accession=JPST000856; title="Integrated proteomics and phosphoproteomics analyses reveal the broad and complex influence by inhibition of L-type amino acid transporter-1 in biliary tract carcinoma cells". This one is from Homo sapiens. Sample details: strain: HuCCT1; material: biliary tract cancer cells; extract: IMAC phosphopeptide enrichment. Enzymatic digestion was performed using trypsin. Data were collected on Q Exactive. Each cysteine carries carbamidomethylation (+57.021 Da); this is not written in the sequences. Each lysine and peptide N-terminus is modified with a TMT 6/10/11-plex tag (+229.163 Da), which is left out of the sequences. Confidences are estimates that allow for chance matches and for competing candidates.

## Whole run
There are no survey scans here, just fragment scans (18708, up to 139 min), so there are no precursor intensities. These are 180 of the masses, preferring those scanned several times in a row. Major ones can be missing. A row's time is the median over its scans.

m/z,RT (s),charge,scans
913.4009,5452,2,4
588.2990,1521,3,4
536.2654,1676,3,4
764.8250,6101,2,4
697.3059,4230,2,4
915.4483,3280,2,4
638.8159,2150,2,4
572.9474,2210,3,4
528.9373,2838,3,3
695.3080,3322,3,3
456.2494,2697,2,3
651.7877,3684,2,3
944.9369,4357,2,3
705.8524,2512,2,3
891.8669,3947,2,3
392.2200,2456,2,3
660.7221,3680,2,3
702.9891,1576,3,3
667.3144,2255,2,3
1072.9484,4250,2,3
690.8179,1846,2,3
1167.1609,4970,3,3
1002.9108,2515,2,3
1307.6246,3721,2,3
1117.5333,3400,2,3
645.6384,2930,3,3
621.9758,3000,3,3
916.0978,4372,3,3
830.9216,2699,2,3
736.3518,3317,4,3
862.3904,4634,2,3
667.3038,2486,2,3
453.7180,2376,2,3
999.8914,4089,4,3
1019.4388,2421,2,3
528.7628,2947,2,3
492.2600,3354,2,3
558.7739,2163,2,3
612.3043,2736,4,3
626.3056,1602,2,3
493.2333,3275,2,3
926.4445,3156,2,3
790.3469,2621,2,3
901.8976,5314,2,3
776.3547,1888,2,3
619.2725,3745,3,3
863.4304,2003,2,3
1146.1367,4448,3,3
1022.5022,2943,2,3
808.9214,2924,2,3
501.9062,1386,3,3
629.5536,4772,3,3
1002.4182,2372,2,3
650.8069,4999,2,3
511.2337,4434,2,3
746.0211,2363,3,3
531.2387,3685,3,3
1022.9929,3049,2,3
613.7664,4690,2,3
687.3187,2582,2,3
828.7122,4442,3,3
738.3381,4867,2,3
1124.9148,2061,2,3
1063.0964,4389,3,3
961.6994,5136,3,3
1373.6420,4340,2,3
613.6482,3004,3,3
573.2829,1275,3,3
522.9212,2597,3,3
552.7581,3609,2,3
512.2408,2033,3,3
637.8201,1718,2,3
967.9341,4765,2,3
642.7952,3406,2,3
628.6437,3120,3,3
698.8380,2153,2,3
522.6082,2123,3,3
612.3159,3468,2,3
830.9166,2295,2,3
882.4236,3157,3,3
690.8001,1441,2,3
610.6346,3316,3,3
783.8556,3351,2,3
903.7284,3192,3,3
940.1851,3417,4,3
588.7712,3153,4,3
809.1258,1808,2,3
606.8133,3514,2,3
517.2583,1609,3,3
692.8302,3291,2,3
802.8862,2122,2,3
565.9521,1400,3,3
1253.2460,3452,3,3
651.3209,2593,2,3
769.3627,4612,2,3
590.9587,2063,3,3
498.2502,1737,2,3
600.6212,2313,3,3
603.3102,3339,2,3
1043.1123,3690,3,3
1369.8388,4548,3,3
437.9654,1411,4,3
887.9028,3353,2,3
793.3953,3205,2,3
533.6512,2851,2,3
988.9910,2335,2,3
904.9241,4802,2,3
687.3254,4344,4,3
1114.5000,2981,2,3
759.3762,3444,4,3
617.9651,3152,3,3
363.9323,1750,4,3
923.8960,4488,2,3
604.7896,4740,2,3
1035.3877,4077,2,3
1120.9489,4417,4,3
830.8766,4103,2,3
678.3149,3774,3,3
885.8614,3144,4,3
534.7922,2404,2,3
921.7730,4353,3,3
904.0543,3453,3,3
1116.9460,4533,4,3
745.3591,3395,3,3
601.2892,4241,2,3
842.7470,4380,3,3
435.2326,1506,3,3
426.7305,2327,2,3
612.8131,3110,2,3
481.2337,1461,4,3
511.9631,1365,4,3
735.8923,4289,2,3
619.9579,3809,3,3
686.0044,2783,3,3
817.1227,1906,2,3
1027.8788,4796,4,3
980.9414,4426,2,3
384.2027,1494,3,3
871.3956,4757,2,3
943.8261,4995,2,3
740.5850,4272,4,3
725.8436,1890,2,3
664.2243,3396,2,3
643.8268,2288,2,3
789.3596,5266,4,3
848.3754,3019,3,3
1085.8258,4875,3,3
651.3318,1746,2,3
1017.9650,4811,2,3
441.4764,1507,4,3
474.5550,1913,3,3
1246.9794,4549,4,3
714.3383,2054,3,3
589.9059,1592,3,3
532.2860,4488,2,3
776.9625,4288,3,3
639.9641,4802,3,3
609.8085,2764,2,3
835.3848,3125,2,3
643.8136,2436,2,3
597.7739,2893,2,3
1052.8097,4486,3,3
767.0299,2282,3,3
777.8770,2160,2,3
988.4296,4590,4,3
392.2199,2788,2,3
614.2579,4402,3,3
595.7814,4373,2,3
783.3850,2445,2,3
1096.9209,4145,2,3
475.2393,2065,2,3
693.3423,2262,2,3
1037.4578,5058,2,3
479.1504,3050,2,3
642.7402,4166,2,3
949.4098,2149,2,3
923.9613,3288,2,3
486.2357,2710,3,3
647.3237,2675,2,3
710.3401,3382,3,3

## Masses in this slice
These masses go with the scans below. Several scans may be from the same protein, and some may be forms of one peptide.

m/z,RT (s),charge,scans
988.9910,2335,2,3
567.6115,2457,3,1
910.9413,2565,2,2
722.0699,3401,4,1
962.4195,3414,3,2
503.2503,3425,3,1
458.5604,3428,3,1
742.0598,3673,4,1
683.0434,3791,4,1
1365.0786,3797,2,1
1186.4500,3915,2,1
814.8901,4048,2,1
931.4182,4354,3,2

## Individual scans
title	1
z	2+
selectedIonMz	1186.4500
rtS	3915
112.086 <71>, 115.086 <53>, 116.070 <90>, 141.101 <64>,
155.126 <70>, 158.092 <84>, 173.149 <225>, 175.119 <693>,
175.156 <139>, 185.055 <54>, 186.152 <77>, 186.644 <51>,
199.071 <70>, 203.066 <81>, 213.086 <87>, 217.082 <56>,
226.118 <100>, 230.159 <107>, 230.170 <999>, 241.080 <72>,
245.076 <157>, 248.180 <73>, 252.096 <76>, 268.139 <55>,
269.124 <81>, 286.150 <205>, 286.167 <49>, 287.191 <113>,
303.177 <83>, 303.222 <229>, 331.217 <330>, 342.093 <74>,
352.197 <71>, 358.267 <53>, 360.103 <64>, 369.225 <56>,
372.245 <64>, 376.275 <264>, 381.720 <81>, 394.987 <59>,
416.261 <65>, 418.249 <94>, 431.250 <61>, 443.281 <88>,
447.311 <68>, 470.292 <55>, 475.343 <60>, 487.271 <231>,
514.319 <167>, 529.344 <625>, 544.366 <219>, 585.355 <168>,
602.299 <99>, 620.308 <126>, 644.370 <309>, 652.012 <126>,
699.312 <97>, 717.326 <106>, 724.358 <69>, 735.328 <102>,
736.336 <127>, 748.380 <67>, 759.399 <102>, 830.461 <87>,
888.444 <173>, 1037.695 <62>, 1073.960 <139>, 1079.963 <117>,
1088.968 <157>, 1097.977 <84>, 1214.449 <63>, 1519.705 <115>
Interpreted peaks: imm(R-NH3) (112.09) | y_1-NH3 (158.09) | y_1 (175.12) | whole tag (230.17) | y_2-NH3 (286.15) | y_2 (303.18) | a_1 (303.22) | b_1 (331.22) | int(DDE-H2O) (342.09) | int(DDE) (360.10) | y_3 (416.26) | b_2 (418.25) | b_3-H3PO4 (487.27) | y_4 (529.34) | b_4-H3PO4 (602.30) | y_5 (644.37) | b_5-H3PO4 (717.33) | y_6 (759.40) | y_7 (888.44)
Assignment: TSS(+79.97)DDES(+79.97)EEDEDDLLQR
Reliability: almost certain
Protein: U3 small nucleolar RNA-associated protein 18 homolog (UTP18, Q9Y5J1)

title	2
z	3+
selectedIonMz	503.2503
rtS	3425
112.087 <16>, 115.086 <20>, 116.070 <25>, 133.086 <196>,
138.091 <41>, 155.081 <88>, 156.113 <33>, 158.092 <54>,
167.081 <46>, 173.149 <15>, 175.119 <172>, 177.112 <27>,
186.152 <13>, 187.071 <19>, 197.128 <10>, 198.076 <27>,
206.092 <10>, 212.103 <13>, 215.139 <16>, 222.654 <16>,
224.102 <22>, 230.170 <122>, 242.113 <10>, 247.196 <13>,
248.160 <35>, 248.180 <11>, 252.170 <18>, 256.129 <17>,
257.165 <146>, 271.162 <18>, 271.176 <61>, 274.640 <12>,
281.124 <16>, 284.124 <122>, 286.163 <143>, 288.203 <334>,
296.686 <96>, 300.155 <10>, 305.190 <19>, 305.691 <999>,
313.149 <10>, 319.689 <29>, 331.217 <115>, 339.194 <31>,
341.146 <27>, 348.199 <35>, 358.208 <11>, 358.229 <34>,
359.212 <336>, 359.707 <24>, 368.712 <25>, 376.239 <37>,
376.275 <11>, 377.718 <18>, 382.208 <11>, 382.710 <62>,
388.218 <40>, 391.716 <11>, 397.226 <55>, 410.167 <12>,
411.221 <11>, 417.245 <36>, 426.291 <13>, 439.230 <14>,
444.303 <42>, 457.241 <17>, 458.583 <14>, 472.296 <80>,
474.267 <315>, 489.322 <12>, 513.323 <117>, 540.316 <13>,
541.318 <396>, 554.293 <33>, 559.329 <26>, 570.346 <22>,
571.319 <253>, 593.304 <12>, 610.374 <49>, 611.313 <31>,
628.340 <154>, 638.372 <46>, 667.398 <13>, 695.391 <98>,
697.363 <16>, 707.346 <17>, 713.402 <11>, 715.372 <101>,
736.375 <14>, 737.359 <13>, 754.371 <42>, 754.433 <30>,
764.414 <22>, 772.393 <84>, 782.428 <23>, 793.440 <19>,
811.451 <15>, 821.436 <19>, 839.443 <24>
Interpreted peaks: imm(R-NH3) (112.09) | int(PG) (155.08) | y_1-NH3 (158.09) | y_1 (175.12) | int(GE) (187.07) | int(GPG) (212.10) | int(PGS-H2O) (224.10) | whole tag (230.17) | int(PGS) (242.11) | y_2-NH3 (271.18) | int(PGE) (284.12) | y_5²⁺ (286.16) | y_2 (288.20) | int(GEI) (300.16) | a_1 (331.22) | int(GPGE) (341.15) | b_1 (359.21) | y_3 (417.25) | a_2 (444.30) | y_4-NH3 (457.24) | b_2 (472.30) | y_4 (474.27) | b_3-H3PO4 (541.32) | y_5-NH3 (554.29) | y_5 (571.32) | y_6-NH3 (611.31) | y_6 (628.34) | b_4-H3PO4 (638.37) | b_5-H3PO4 (695.39) | y_7-H2O (697.36) | y_7 (715.37) | prec²⁺ (754.37) | y_8 (772.39) | b_6-H3PO4 (782.43) | b_7-H3PO4 (839.44)
Assignment: EIS(+79.97)PGSGPGEIR
Reliability: almost certain
Protein: Band 4.1-like protein 2 (EPB41L2, O43491)

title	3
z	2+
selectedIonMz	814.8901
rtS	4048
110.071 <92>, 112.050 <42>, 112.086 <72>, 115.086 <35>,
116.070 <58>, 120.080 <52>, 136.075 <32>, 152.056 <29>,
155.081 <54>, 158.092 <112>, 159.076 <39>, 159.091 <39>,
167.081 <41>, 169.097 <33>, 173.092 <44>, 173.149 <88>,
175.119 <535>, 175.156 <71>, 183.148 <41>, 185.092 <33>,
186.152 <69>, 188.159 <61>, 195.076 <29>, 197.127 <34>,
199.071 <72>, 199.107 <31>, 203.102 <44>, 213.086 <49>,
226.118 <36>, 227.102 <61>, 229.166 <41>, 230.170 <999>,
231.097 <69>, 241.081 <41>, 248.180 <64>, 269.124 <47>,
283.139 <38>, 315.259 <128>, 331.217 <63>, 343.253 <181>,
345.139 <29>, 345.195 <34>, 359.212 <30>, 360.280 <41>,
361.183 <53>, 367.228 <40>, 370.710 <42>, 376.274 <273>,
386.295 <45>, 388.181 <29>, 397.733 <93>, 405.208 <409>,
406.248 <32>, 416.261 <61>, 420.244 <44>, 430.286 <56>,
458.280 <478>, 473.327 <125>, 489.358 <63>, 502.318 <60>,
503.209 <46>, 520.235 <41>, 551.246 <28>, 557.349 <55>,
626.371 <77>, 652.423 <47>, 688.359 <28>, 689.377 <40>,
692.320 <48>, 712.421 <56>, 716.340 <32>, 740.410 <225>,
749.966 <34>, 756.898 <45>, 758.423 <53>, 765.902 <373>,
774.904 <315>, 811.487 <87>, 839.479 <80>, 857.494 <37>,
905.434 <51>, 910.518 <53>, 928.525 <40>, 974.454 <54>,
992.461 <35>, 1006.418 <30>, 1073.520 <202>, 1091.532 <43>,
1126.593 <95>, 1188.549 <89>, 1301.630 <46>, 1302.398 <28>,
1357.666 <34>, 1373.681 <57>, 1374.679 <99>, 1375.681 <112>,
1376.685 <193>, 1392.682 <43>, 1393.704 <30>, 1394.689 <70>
Interpreted peaks: imm(R-NH3) (112.09) | y_1-NH3 (158.09) | y_1 (175.12) | whole tag (230.17) | a_1 (315.26) | b_1 (343.25) | y_3-NH3 (388.18) | y_3 (405.21) | a_2 (430.29) | b_2 (458.28) | y_4-NH3 (503.21) | y_4 (520.24) | b_3 (557.35) | b_4-H3PO4 (626.37) | y_6 (692.32) | b_5-H3PO4 (740.41) | prec-H3PO4²⁺ (765.90) | b_6-H3PO4 (839.48) | y_8 (905.43) | b_7-H3PO4 (910.52) | y_9-H3PO4 (974.45) | y_10-H3PO4 (1073.52) | b_8-H2O (1091.53) | b_9-H3PO4 (1126.59) | y_11-H3PO4 (1188.55)
Assignment: LDVS(+79.97)NVATDTER
Reliability: almost certain
Protein: Lipopolysaccharide-responsive and beige-like anchor protein (LRBA, P50851)

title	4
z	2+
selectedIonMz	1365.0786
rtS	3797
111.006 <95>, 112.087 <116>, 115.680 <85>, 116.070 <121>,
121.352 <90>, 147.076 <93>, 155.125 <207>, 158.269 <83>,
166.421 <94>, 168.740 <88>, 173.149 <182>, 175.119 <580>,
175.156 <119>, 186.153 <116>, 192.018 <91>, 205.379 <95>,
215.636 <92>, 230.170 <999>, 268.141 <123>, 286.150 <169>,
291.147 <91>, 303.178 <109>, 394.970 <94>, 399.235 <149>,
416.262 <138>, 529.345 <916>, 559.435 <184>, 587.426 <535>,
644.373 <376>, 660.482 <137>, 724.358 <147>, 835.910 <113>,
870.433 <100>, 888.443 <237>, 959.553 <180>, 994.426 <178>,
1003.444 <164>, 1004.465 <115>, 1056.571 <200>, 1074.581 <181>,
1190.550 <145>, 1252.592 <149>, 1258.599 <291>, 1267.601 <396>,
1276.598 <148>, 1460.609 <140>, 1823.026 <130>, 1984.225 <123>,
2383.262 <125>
Interpreted peaks: imm(R-NH3) (112.09) | y_1 (175.12) | whole tag (230.17) | y_2-NH3 (286.15) | y_2 (303.18) | y_3-NH3 (399.24) | y_3 (416.26) | y_4 (529.35) | a_1 (559.44) | b_1 (587.43) | y_5 (644.37) | a_2 (660.48) | y_7-H2O (870.43) | y_7 (888.44) | b_5-H3PO4 (959.55) | b_6-H3PO4 (1074.58)
Assignment: KTSS(+79.97)DDES(+79.97)EEDEDDLLQR
Reliability: about even
Alternative assignments: KTS(+79.97)SDDES(+79.97)EEDEDDLLQR (less likely); KT(+79.97)SSDDES(+79.97)EEDEDDLLQR (less likely)
Too few site-determining ions to place the modification firmly.
Protein: U3 small nucleolar RNA-associated protein 18 homolog (UTP18, Q9Y5J1)

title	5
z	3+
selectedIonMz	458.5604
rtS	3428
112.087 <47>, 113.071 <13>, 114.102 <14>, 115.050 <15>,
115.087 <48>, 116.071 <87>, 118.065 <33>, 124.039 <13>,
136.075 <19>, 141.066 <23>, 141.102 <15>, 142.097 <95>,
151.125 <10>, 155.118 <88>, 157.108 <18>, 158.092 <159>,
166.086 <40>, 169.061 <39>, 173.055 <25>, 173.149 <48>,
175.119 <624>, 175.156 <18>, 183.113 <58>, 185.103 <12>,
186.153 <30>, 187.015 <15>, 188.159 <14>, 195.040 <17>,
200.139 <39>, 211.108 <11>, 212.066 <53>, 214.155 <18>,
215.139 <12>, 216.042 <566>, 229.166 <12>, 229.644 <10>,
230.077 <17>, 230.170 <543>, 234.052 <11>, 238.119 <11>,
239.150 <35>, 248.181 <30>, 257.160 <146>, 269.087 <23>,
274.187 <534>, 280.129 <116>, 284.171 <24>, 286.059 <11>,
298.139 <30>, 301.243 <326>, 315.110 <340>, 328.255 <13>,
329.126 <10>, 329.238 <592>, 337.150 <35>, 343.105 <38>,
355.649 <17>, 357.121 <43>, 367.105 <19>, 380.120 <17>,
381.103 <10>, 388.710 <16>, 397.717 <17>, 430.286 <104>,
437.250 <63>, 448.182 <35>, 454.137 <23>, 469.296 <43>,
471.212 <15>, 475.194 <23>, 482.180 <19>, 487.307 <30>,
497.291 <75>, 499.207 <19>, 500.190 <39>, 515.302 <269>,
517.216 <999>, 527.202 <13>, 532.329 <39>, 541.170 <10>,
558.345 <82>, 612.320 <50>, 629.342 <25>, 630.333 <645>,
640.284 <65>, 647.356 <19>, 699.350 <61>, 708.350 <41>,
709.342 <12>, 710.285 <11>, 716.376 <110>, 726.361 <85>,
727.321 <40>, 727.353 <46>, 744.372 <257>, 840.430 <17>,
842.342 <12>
Interpreted peaks: imm(R-NH3) (112.09) | imm(Y) (136.08) | y_1-H2O (157.11) | y_1-NH3 (158.09) | int(GD) (173.06) | y_1 (175.12) | imm(Y(ph)) (216.04) | int(DN) (230.08) | whole tag (230.17) | y_2-NH3 (257.16) | y_2 (274.19) | a_1 (301.24) | int(Y(+79.97)V-CO) (315.11) | int(IY(+79.97)-CO) (329.13) | b_1 (329.24) | int(Y(+79.97)V) (343.11) | int(IY(+79.97)) (357.12) | a_2 (430.29) | a_3 (487.31) | b_3-H2O (497.29) | y_3-H2O (499.21) | y_3-NH3 (500.19) | b_3 (515.30) | y_3 (517.22) | b_4-H2O (612.32) | b_4 (630.33) | a_5 (716.38) | b_5-H2O (726.36) | y_5-NH3 (727.32) | b_5 (744.37) | b_6-NH3 (840.43) | y_6-NH3 (842.34)
Assignment: VEGDNIY(+79.97)VR
Reliability: almost certain
Protein: Band 4.1-like protein 2 (EPB41L2, O43491)

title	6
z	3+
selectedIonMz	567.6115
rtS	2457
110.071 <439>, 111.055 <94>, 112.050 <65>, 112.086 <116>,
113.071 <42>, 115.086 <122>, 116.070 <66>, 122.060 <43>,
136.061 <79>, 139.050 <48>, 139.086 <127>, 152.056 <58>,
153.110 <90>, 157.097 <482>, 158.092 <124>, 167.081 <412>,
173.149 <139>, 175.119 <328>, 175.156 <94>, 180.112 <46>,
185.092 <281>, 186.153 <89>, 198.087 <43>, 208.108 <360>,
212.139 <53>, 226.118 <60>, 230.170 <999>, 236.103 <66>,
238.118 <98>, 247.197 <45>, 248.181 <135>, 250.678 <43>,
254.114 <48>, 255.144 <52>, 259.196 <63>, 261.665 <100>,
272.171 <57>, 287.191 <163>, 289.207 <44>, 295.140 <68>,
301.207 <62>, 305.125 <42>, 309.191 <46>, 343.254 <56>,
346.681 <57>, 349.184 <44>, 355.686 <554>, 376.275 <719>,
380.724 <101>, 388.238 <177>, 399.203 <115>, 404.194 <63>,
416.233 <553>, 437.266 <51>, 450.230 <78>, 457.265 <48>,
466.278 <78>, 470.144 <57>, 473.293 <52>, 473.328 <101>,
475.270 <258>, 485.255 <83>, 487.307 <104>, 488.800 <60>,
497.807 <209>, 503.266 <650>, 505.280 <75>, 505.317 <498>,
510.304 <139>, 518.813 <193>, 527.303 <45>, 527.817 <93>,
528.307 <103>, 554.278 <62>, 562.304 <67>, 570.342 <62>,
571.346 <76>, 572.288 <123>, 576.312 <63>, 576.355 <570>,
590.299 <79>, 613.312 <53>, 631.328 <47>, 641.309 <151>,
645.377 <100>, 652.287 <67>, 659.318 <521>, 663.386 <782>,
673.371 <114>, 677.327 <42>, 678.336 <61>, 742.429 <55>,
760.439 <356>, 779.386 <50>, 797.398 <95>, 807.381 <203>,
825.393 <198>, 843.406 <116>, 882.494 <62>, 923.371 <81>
Interpreted peaks: whole tag (230.17) | a_1 (259.20) | b_1 (287.19) | y_1 (376.28) | y_5²⁺ (380.72) | a_2 (388.24) | b_2 (416.23) | a_3 (475.27) | b_3-H2O (485.26) | y_2-H2O (487.31) | b_3 (503.27) | y_2 (505.32) | a_4 (562.30) | b_4-H2O (572.29) | y_3 (576.36) | b_4 (590.30) | y_4-H2O (645.38) | b_5-H3PO4 (659.32) | y_4 (663.39) | y_5-H2O (742.43) | y_5 (760.44) | b_7-H3PO4 (843.41) | b_7-H2O (923.37)
Assignment: GESSS(+79.97)PSPSAEK
Reliability: about even
Alternative assignments: GESSSPS(+79.97)PSAEK (about even)
Too few site-determining ions to place the modification firmly.
Protein: Protein ITPRID2 (ITPRID2, P28290)

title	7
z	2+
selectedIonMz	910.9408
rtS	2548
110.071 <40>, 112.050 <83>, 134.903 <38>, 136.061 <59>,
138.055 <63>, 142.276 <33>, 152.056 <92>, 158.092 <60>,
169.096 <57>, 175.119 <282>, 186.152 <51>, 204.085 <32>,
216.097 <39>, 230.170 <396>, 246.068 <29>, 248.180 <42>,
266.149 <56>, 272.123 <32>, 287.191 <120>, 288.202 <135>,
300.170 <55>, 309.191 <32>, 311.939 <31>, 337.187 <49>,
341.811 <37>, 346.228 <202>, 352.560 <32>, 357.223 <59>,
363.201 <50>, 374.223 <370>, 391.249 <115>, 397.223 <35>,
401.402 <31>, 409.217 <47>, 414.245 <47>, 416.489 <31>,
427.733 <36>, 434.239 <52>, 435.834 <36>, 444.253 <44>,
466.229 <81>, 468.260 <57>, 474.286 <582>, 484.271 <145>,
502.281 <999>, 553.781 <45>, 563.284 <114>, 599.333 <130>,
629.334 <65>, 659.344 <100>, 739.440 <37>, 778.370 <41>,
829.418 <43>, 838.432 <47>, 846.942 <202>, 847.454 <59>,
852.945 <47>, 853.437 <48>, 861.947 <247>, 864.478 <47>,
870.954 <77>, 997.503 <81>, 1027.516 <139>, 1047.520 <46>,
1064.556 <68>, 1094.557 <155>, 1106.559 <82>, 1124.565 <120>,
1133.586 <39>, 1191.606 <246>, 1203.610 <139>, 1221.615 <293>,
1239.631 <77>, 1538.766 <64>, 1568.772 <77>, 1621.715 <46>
Interpreted peaks: y_1-NH3 (158.09) | int(PA) (169.10) | y_1 (175.12) | int(SQ) (216.10) | whole tag (230.17) | int(PPA) (266.15) | int(AAE) (272.12) | b_1 (287.19) | y_2 (288.20) | int(PPAA) (337.19) | a_2 (346.23) | y_3-H3PO4 (357.22) | int(PPPA) (363.20) | b_2 (374.22) | int(PPPAA) (434.24) | y_4-H3PO4 (444.25) | int(PPAAE) (466.23) | a_3 (474.29) | b_3-H2O (484.27) | b_3 (502.28) | int(PPPAAE) (563.28) | b_4 (599.33) | y_6-H3PO4 (659.34) | b_7-NH3 (847.45) | prec-H3PO4²⁺ (861.95) | b_7 (864.48) | y_10-H3PO4 (1027.52) | b_9-NH3 (1047.52) | b_9 (1064.56) | y_11-H3PO4 (1124.57) | b_10-H2O (1133.59) | y_12-H3PO4 (1221.62)
Assignment: GSQPPPAAESQSS(+79.97)LR
Reliability: highly likely
Alternative assignments: GSQPPPAAESQS(+79.97)SLR (less likely)
Too few site-determining ions to place the modification firmly.
Protein: Band 4.1-like protein 2 (EPB41L2, O43491)

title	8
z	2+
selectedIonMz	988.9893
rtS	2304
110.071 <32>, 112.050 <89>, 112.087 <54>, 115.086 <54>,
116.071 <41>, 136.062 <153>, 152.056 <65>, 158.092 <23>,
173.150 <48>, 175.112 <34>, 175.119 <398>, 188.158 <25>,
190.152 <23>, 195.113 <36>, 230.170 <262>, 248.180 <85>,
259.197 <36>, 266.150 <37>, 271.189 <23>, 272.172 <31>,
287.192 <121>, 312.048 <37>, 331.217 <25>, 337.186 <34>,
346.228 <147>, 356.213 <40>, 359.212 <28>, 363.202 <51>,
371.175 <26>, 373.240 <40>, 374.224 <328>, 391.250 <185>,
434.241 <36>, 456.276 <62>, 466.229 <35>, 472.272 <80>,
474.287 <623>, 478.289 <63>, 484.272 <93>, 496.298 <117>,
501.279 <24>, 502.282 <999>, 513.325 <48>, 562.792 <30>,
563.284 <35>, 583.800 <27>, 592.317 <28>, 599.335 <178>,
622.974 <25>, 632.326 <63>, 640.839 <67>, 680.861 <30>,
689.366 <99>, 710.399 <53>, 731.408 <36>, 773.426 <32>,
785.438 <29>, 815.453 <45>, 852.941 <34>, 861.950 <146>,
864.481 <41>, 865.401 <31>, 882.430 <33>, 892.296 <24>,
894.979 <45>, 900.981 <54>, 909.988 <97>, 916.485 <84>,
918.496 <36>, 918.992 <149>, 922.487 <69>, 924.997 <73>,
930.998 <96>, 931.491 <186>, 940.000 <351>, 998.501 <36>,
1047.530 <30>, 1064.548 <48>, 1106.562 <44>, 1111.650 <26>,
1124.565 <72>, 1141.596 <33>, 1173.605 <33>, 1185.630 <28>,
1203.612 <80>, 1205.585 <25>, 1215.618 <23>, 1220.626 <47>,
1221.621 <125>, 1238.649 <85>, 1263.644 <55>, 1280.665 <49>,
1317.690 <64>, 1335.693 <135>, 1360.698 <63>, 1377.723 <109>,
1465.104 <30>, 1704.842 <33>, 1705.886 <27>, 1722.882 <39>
Relative to scan 7, this peptide measures about 156.10 Da heavier. Shared peaks include scan 7's b_1, b_2, b_3, b_4, b_7, b_9 and y_1.
Interpreted peaks: imm(R-NH3) (112.09) | y_1-NH3 (158.09) | y_1 (175.12) | int(PP) (195.11) | whole tag (230.17) | a_1 (259.20) | int(PPA) (266.15) | b_1 (287.19) | y_2 (331.22) | int(PPAA) (337.19) | a_2 (346.23) | b_2-H2O (356.21) | int(PPPA) (363.20) | b_2 (374.22) | int(PPPAA) (434.24) | int(PPAAE) (466.23) | a_3 (474.29) | b_3-H2O (484.27) | b_3 (502.28) | y_4-H3PO4 (513.33) | int(PPPAAE) (563.28) | y_11-H3PO4²⁺ (592.32) | b_4 (599.34) | y_12-H3PO4²⁺ (640.84) | y_13-H3PO4²⁺ (689.37) | y_7-H3PO4 (815.45) | b_15-H3PO4²⁺ (852.94) | b_7 (864.48) | b_8-NH3 (918.50) | prec-H3PO4²⁺ (940.00) | b_9-NH3 (1047.53) | b_9 (1064.55) | y_12-H3PO4 (1280.67) | y_13-H3PO4 (1377.72)
Assignment: GSQPPPAAESQSS(+79.97)LRR
Reliability: more likely than not
Alternative assignments: GSQPPPAAESQS(+79.97)SLRR (less likely); GSQPPPAAES(+79.97)QSSLRR (less likely)
Too few site-determining ions to place the modification firmly.
Protein: Band 4.1-like protein 2 (EPB41L2, O43491)

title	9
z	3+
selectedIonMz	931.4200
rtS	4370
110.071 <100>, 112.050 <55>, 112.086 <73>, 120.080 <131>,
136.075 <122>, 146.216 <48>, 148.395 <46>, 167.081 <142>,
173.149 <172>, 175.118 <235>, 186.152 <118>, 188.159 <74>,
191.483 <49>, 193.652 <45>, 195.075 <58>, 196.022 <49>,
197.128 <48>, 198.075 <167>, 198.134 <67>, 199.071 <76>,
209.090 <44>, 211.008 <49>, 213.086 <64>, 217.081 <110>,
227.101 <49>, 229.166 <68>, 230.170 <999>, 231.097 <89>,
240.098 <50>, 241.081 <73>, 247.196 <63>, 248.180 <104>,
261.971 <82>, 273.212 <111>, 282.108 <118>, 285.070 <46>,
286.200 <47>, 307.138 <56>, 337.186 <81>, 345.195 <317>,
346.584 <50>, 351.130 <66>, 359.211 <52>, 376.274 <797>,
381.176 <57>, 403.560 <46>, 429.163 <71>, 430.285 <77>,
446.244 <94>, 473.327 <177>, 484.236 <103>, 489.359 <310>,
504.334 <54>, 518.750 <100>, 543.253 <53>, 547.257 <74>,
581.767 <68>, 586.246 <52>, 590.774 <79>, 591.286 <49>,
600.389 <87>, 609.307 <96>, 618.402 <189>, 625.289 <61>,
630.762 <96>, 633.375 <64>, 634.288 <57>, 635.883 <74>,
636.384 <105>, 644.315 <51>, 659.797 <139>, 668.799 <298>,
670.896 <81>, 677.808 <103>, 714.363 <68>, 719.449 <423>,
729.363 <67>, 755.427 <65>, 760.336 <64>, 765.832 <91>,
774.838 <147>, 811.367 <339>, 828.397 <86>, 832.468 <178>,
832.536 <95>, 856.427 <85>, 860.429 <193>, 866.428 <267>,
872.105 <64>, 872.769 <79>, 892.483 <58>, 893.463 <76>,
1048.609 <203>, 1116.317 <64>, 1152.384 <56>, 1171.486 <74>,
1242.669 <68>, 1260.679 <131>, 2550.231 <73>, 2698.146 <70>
Interpreted peaks: imm(R-NH3) (112.09) | imm(Y) (136.08) | whole tag (230.17) | b_1 (345.20) | y_1 (376.27) | int(PDSE) (429.16) | b_2 (446.24) | b_6²⁺ (484.24) | y_2 (489.36) | b_7-H3PO4²⁺ (518.75) | b_8-H3PO4²⁺ (547.26) | b_9-H3PO4²⁺ (590.77) | y_3-H2O (600.39) | b_3 (609.31) | y_3 (618.40) | b_9-H2O²⁺ (630.76) | b_10-H3PO4²⁺ (634.29) | y_4 (719.45) | b_5 (811.37) | y_5 (832.54) | y_7 (1048.61) | y_9-H2O (1242.67) | y_9 (1260.68)
Assignment: DTYSDRS(+79.97)GSSS(+79.97)PDSEITELK
Reliability: highly likely
Protein: CTP synthase 1 (CTPS1, P17812)

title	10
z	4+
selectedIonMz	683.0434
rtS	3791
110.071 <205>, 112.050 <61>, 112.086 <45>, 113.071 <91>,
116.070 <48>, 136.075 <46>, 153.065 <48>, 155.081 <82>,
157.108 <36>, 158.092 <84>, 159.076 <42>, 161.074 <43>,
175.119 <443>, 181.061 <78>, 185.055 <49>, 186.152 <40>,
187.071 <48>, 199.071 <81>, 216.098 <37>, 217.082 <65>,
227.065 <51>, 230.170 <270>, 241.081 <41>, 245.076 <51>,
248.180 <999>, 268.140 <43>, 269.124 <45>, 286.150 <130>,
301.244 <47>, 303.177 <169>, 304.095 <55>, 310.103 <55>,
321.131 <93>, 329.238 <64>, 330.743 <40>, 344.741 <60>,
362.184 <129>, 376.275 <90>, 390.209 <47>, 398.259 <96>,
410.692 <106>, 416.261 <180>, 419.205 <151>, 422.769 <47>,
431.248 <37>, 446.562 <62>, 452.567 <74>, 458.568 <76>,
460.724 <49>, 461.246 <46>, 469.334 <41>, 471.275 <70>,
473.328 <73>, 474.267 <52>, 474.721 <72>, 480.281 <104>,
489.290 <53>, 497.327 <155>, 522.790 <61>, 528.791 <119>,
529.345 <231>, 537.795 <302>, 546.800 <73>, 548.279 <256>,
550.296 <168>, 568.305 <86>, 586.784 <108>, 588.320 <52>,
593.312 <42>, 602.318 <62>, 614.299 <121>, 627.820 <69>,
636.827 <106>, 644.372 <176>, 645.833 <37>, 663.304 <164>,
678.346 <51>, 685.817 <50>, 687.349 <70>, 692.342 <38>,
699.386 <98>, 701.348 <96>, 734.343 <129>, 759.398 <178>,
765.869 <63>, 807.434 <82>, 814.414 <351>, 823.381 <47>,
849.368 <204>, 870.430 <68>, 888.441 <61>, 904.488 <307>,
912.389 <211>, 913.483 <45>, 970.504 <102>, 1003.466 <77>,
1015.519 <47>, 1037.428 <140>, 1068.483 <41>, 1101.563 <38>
Compared with scan 1, the neutral mass is about 357.26 Da heavier. Shared peaks include that scan's y_1, y_2, y_3, y_4, y_5, y_6 and y_7.
Interpreted peaks: imm(R-NH3) (112.09) | y_1-H2O (157.11) | y_1-NH3 (158.09) | y_1 (175.12) | whole tag (230.17) | y_2-NH3 (286.15) | y_2 (303.18) | b_2²⁺ (344.74) | y_3 (416.26) | b_4-H3PO4²⁺ (422.77) | b_5-H3PO4²⁺ (480.28) | y_4 (529.35) | b_6-H3PO4²⁺ (537.80) | b_6²⁺ (586.78) | b_7-H3PO4²⁺ (602.32) | y_5 (644.37) | b_8-H3PO4²⁺ (685.82) | y_6 (759.40) | y_7-H2O (870.43) | y_7 (888.44) | y_8 (1003.47)
Assignment: KTSS(+79.97)DDES(+79.97)EEDEDDLLQR
Reliability: about even
Alternative assignments: KTS(+79.97)SDDES(+79.97)EEDEDDLLQR (less likely); KT(+79.97)SSDDES(+79.97)EEDEDDLLQR (less likely)
Too few site-determining ions to place the modification firmly.
Protein: U3 small nucleolar RNA-associated protein 18 homolog (UTP18, Q9Y5J1)

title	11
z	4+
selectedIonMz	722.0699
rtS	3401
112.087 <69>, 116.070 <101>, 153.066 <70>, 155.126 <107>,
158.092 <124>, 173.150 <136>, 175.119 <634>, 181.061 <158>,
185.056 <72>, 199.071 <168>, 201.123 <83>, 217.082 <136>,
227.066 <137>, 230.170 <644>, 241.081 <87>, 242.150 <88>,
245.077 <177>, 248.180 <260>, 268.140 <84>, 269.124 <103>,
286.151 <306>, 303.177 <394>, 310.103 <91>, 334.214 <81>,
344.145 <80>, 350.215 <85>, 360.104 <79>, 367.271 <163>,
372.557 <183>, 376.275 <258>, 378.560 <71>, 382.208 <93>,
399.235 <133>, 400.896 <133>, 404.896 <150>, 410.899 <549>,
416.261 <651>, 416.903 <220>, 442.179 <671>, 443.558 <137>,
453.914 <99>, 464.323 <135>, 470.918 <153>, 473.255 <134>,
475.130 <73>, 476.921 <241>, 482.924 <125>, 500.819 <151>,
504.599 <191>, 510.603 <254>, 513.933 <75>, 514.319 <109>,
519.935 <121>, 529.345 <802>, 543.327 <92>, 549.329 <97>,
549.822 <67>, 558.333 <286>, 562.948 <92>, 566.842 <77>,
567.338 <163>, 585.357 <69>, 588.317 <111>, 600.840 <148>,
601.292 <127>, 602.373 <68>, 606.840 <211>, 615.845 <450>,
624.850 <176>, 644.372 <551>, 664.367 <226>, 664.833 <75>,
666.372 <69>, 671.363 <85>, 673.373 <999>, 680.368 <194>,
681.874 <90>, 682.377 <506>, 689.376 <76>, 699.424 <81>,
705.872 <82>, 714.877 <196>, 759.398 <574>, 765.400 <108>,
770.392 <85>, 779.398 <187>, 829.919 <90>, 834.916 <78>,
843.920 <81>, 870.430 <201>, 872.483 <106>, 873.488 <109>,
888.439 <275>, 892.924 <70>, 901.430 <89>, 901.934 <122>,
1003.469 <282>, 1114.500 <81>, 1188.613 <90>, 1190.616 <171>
Compared with scan 1, this peptide measures about 513.37 Da heavier. The peaks in common include scan 1's y_1, y_2, y_3, y_4, y_5, y_6 and y_7.
Interpreted peaks: imm(R-NH3) (112.09) | y_1-NH3 (158.09) | y_1 (175.12) | whole tag (230.17) | y_2-NH3 (286.15) | y_2 (303.18) | int(DDL) (344.15) | int(DDE) (360.10) | y_3-NH3 (399.24) | y_3 (416.26) | b_7³⁺ (443.56) | int(DEDD) (475.13) | b_5-H3PO4²⁺ (500.82) | y_4 (529.35) | b_6-H3PO4²⁺ (558.33) | b_7-H3PO4²⁺ (615.85) | y_5 (644.37) | b_7²⁺ (664.83) | b_8-H3PO4²⁺ (680.37) | y_6 (759.40) | y_7-H2O (870.43) | y_7 (888.44) | y_8 (1003.47) | y_9-H2O (1114.50)
Assignment: RKTSS(+79.97)DDES(+79.97)EEDEDDLLQR
Reliability: about even
Alternative assignments: RKTS(+79.97)SDDES(+79.97)EEDEDDLLQR (less likely); RKT(+79.97)SSDDES(+79.97)EEDEDDLLQR (less likely)
Too few site-determining ions to place the modification firmly.
Protein: U3 small nucleolar RNA-associated protein 18 homolog (UTP18, Q9Y5J1)

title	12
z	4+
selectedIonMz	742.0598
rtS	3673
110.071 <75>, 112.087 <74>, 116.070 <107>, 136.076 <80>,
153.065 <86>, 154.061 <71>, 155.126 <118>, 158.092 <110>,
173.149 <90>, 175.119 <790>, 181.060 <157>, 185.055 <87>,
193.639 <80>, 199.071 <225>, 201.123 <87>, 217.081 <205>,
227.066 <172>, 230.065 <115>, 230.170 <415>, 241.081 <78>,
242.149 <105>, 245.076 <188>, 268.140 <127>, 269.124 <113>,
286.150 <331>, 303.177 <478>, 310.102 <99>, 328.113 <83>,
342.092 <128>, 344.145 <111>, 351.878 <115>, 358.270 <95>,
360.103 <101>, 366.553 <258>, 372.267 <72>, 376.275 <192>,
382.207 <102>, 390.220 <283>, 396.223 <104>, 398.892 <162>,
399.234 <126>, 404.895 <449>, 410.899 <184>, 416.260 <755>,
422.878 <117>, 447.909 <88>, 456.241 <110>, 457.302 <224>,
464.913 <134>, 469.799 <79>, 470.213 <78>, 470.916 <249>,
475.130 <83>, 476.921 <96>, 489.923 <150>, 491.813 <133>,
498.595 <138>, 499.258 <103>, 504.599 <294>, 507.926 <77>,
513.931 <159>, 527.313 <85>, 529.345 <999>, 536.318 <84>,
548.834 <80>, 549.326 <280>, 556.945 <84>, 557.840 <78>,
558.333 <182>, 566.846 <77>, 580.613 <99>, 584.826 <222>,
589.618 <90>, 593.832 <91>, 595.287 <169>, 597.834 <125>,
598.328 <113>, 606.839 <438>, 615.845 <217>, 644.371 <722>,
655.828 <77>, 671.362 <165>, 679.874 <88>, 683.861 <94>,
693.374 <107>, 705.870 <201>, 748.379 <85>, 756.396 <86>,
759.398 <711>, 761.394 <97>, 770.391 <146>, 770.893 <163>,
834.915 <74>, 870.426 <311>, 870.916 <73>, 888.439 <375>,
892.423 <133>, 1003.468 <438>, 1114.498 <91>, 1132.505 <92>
Relative to scan 1, the neutral mass is about 593.32 Da heavier. Shared peaks include scan 1's y_1, y_2, y_3, y_4, y_5, y_6 and y_7.
Interpreted peaks: imm(R-NH3) (112.09) | y_1-NH3 (158.09) | y_1 (175.12) | b_1²⁺ (193.64) | whole tag (230.17) | y_2-NH3 (286.15) | y_2 (303.18) | int(DDE-H2O) (342.09) | int(DDL) (344.15) | int(DDE) (360.10) | b_2²⁺ (372.27) | y_3-NH3 (399.23) | y_3 (416.26) | b_4-H3PO4²⁺ (457.30) | b_7³⁺ (470.21) | int(DEDD) (475.13) | y_4 (529.35) | y_5 (644.37) | b_7-H3PO4²⁺ (655.83) | y_6 (759.40) | y_7-H2O (870.43) | y_7 (888.44) | y_8 (1003.47) | y_9-H2O (1114.50) | y_9 (1132.51)
Assignment: RKTS(+79.97)S(+79.97)DDES(+79.97)EEDEDDLLQR
Reliability: more likely than not
Alternative assignments: RKT(+79.97)SS(+79.97)DDES(+79.97)EEDEDDLLQR (less likely)
Too few site-determining ions to place the modification firmly.
Protein: U3 small nucleolar RNA-associated protein 18 homolog (UTP18, Q9Y5J1)

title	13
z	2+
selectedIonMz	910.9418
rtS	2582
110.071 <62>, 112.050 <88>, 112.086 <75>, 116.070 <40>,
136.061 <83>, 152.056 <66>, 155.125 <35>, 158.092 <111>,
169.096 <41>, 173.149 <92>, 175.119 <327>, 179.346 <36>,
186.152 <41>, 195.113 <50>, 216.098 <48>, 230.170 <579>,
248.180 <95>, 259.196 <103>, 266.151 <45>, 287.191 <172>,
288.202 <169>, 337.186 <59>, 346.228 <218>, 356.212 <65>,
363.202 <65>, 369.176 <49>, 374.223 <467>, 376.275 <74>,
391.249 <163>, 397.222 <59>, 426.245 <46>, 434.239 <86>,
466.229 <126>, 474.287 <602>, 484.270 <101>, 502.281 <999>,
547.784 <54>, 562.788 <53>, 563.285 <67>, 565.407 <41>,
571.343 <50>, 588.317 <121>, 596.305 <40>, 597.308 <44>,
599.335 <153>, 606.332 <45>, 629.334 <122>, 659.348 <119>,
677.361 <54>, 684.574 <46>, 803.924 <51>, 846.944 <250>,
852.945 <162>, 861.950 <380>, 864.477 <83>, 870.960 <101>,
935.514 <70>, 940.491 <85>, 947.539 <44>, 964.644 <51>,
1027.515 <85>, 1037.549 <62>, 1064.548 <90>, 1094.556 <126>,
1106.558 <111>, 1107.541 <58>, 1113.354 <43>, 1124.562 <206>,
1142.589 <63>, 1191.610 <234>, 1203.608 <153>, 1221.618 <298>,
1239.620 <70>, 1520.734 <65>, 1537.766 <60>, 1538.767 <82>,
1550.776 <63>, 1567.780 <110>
Same precursor as scan 7. Recurring here: that scan's b_1, b_2, b_3, b_4, b_7, b_9, y_1 and y_2.
Interpreted peaks: imm(R-NH3) (112.09) | y_1-NH3 (158.09) | int(PA) (169.10) | y_1 (175.12) | int(PP) (195.11) | int(SQ) (216.10) | whole tag (230.17) | a_1 (259.20) | int(PPA) (266.15) | b_1 (287.19) | y_2 (288.20) | int(PPAA) (337.19) | a_2 (346.23) | b_2-H2O (356.21) | int(PPPA) (363.20) | int(PAAE) (369.18) | b_2 (374.22) | int(PPPAA) (434.24) | int(PPAAE) (466.23) | a_3 (474.29) | b_3-H2O (484.27) | b_3 (502.28) | y_11-H3PO4²⁺ (562.79) | int(PPPAAE) (563.29) | a_4 (571.34) | b_4 (599.34) | y_6-H3PO4 (659.35) | prec-H3PO4²⁺ (861.95) | b_7 (864.48) | b_8 (935.51) | y_10-H3PO4 (1027.52) | b_9 (1064.55) | y_11-H3PO4 (1124.56) | y_12-H3PO4 (1221.62)
Assignment: GSQPPPAAESQSS(+79.97)LR
Reliability: about even
Alternative assignments: GSQPPPAAES(+79.97)QSSLR (less likely); GSQPPPAAESQS(+79.97)SLR (less likely)
Too few site-determining ions to place the modification firmly.
Protein: Band 4.1-like protein 2 (EPB41L2, O43491)

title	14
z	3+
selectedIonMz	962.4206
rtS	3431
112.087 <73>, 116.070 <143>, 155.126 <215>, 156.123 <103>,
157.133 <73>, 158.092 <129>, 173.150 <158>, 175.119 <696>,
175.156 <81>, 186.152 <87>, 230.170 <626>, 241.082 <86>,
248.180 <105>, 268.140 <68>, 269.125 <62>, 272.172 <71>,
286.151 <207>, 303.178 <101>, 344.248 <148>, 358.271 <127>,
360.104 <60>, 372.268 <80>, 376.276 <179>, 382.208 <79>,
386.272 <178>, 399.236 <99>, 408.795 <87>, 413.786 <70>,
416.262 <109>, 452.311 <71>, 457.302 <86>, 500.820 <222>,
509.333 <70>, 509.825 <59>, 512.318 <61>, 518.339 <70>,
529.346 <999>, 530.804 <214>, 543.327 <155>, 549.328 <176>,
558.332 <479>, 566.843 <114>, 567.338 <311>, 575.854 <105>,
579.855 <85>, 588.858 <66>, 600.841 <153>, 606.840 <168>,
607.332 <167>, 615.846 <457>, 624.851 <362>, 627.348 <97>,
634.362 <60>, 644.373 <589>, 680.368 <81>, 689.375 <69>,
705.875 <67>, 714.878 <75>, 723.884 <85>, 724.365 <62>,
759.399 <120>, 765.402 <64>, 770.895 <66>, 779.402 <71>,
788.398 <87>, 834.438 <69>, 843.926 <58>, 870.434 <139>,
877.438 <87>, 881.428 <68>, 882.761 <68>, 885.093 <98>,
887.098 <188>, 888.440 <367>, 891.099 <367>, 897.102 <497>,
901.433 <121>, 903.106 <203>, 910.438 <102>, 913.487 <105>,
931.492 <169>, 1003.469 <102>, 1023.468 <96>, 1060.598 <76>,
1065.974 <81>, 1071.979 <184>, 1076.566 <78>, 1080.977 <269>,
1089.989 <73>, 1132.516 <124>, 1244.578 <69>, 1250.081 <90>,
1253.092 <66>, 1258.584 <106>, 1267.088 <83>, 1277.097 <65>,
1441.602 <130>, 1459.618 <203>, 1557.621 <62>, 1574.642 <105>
Compared with scan 1, this peptide measures about 513.35 Da heavier. The peaks in common include that scan's y_1, y_2, y_3, y_4, y_5, y_6 and y_7.
Interpreted peaks: imm(R-NH3) (112.09) | y_1-NH3 (158.09) | y_1 (175.12) | whole tag (230.17) | y_2-NH3 (286.15) | y_2 (303.18) | int(DDE) (360.10) | b_2²⁺ (372.27) | b_1 (386.27) | y_3-NH3 (399.24) | b_3-H3PO4²⁺ (413.79) | y_3 (416.26) | b_4-H3PO4²⁺ (457.30) | b_5-H3PO4²⁺ (500.82) | y_4-NH3 (512.32) | y_4 (529.35) | b_6-H3PO4²⁺ (558.33) | b_7-H3PO4²⁺ (615.85) | y_5-NH3 (627.35) | y_5 (644.37) | b_8-H3PO4²⁺ (680.37) | y_6 (759.40) | y_7-H2O (870.43) | y_7 (888.44) | y_8 (1003.47) | y_9 (1132.52) | y_12-H3PO4 (1459.62) | y_13-H3PO4 (1574.64)
Assignment: RKT(+79.97)SSDDES(+79.97)EEDEDDLLQR
Reliability: more likely than not
Alternative assignments: RKTS(+79.97)SDDES(+79.97)EEDEDDLLQR (less likely)
Too few site-determining ions to place the modification firmly.
Protein: U3 small nucleolar RNA-associated protein 18 homolog (UTP18, Q9Y5J1)

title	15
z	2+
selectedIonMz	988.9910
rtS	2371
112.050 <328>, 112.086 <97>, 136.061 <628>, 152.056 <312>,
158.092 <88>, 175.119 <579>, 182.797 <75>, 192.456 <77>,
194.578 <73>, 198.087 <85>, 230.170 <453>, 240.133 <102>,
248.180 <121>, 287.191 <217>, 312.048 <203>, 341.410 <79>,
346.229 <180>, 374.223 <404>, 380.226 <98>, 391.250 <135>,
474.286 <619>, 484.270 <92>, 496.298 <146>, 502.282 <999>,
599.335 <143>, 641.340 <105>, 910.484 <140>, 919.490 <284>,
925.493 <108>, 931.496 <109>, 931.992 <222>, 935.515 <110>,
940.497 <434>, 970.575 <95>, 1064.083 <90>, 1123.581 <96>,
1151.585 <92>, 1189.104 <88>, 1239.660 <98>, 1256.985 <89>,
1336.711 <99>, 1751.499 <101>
Interpreted peaks: imm(R-NH3) (112.09) | y_1-NH3 (158.09) | y_1 (175.12) | whole tag (230.17) | int(PAA) (240.13) | b_1 (287.19) | a_2 (346.23) | b_2 (374.22) | a_3 (474.29) | b_3-H2O (484.27) | b_3 (502.28) | b_4 (599.34) | b_8 (935.52) | b_10 (1151.59)
Assignment: GSQPPPAAESQS(+79.97)SLRR
Reliability: about even
Alternative assignments: GSQPPPAAESQSS(+79.97)LRR (about even)
Too few site-determining ions to place the modification firmly.
Protein: Band 4.1-like protein 2 (EPB41L2, O43491)

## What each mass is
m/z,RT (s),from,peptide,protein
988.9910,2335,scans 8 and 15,GSQPPPAAESQSS(+79.97)LRR (site uncertain),EPB41L2
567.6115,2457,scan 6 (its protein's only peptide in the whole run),GESSS(+79.97)PSPSAEK (site uncertain),ITPRID2 (rests on one peptide)
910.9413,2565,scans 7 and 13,GSQPPPAAESQSS(+79.97)LR (site uncertain),EPB41L2
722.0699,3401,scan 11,RKTSS(+79.97)DDES(+79.97)EEDEDDLLQR (site uncertain),UTP18
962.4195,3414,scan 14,RKT(+79.97)SSDDES(+79.97)EEDEDDLLQR (site uncertain),UTP18
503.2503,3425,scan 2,EIS(+79.97)PGSGPGEIR,EPB41L2
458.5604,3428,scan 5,VEGDNIY(+79.97)VR,EPB41L2
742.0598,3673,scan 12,RKTS(+79.97)S(+79.97)DDES(+79.97)EEDEDDLLQR (site uncertain),UTP18
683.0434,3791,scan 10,KTSS(+79.97)DDES(+79.97)EEDEDDLLQR (site uncertain),UTP18
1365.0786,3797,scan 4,KTSS(+79.97)DDES(+79.97)EEDEDDLLQR (site uncertain),UTP18
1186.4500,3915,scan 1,TSS(+79.97)DDES(+79.97)EEDEDDLLQR,UTP18
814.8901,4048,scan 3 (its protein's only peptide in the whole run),LDVS(+79.97)NVATDTER,LRBA (rests on one peptide)
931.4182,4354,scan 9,DTYSDRS(+79.97)GSSS(+79.97)PDSEITELK,CTPS1

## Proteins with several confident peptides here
- Scans 1, 4, 10, 11, 12 and 14: 3 peptides of U3 small nucleolar RNA-associated protein 18 homolog (UTP18, Q9Y5J1). These scans cover residues 202-220 of its 556 residues.
- Scans 2, 5, 7, 8, 13 and 15: 4 peptides of Band 4.1-like protein 2 (EPB41L2, O43491). These scans cover residues 46-61, 617-625 and 713-724 of its 1005 residues.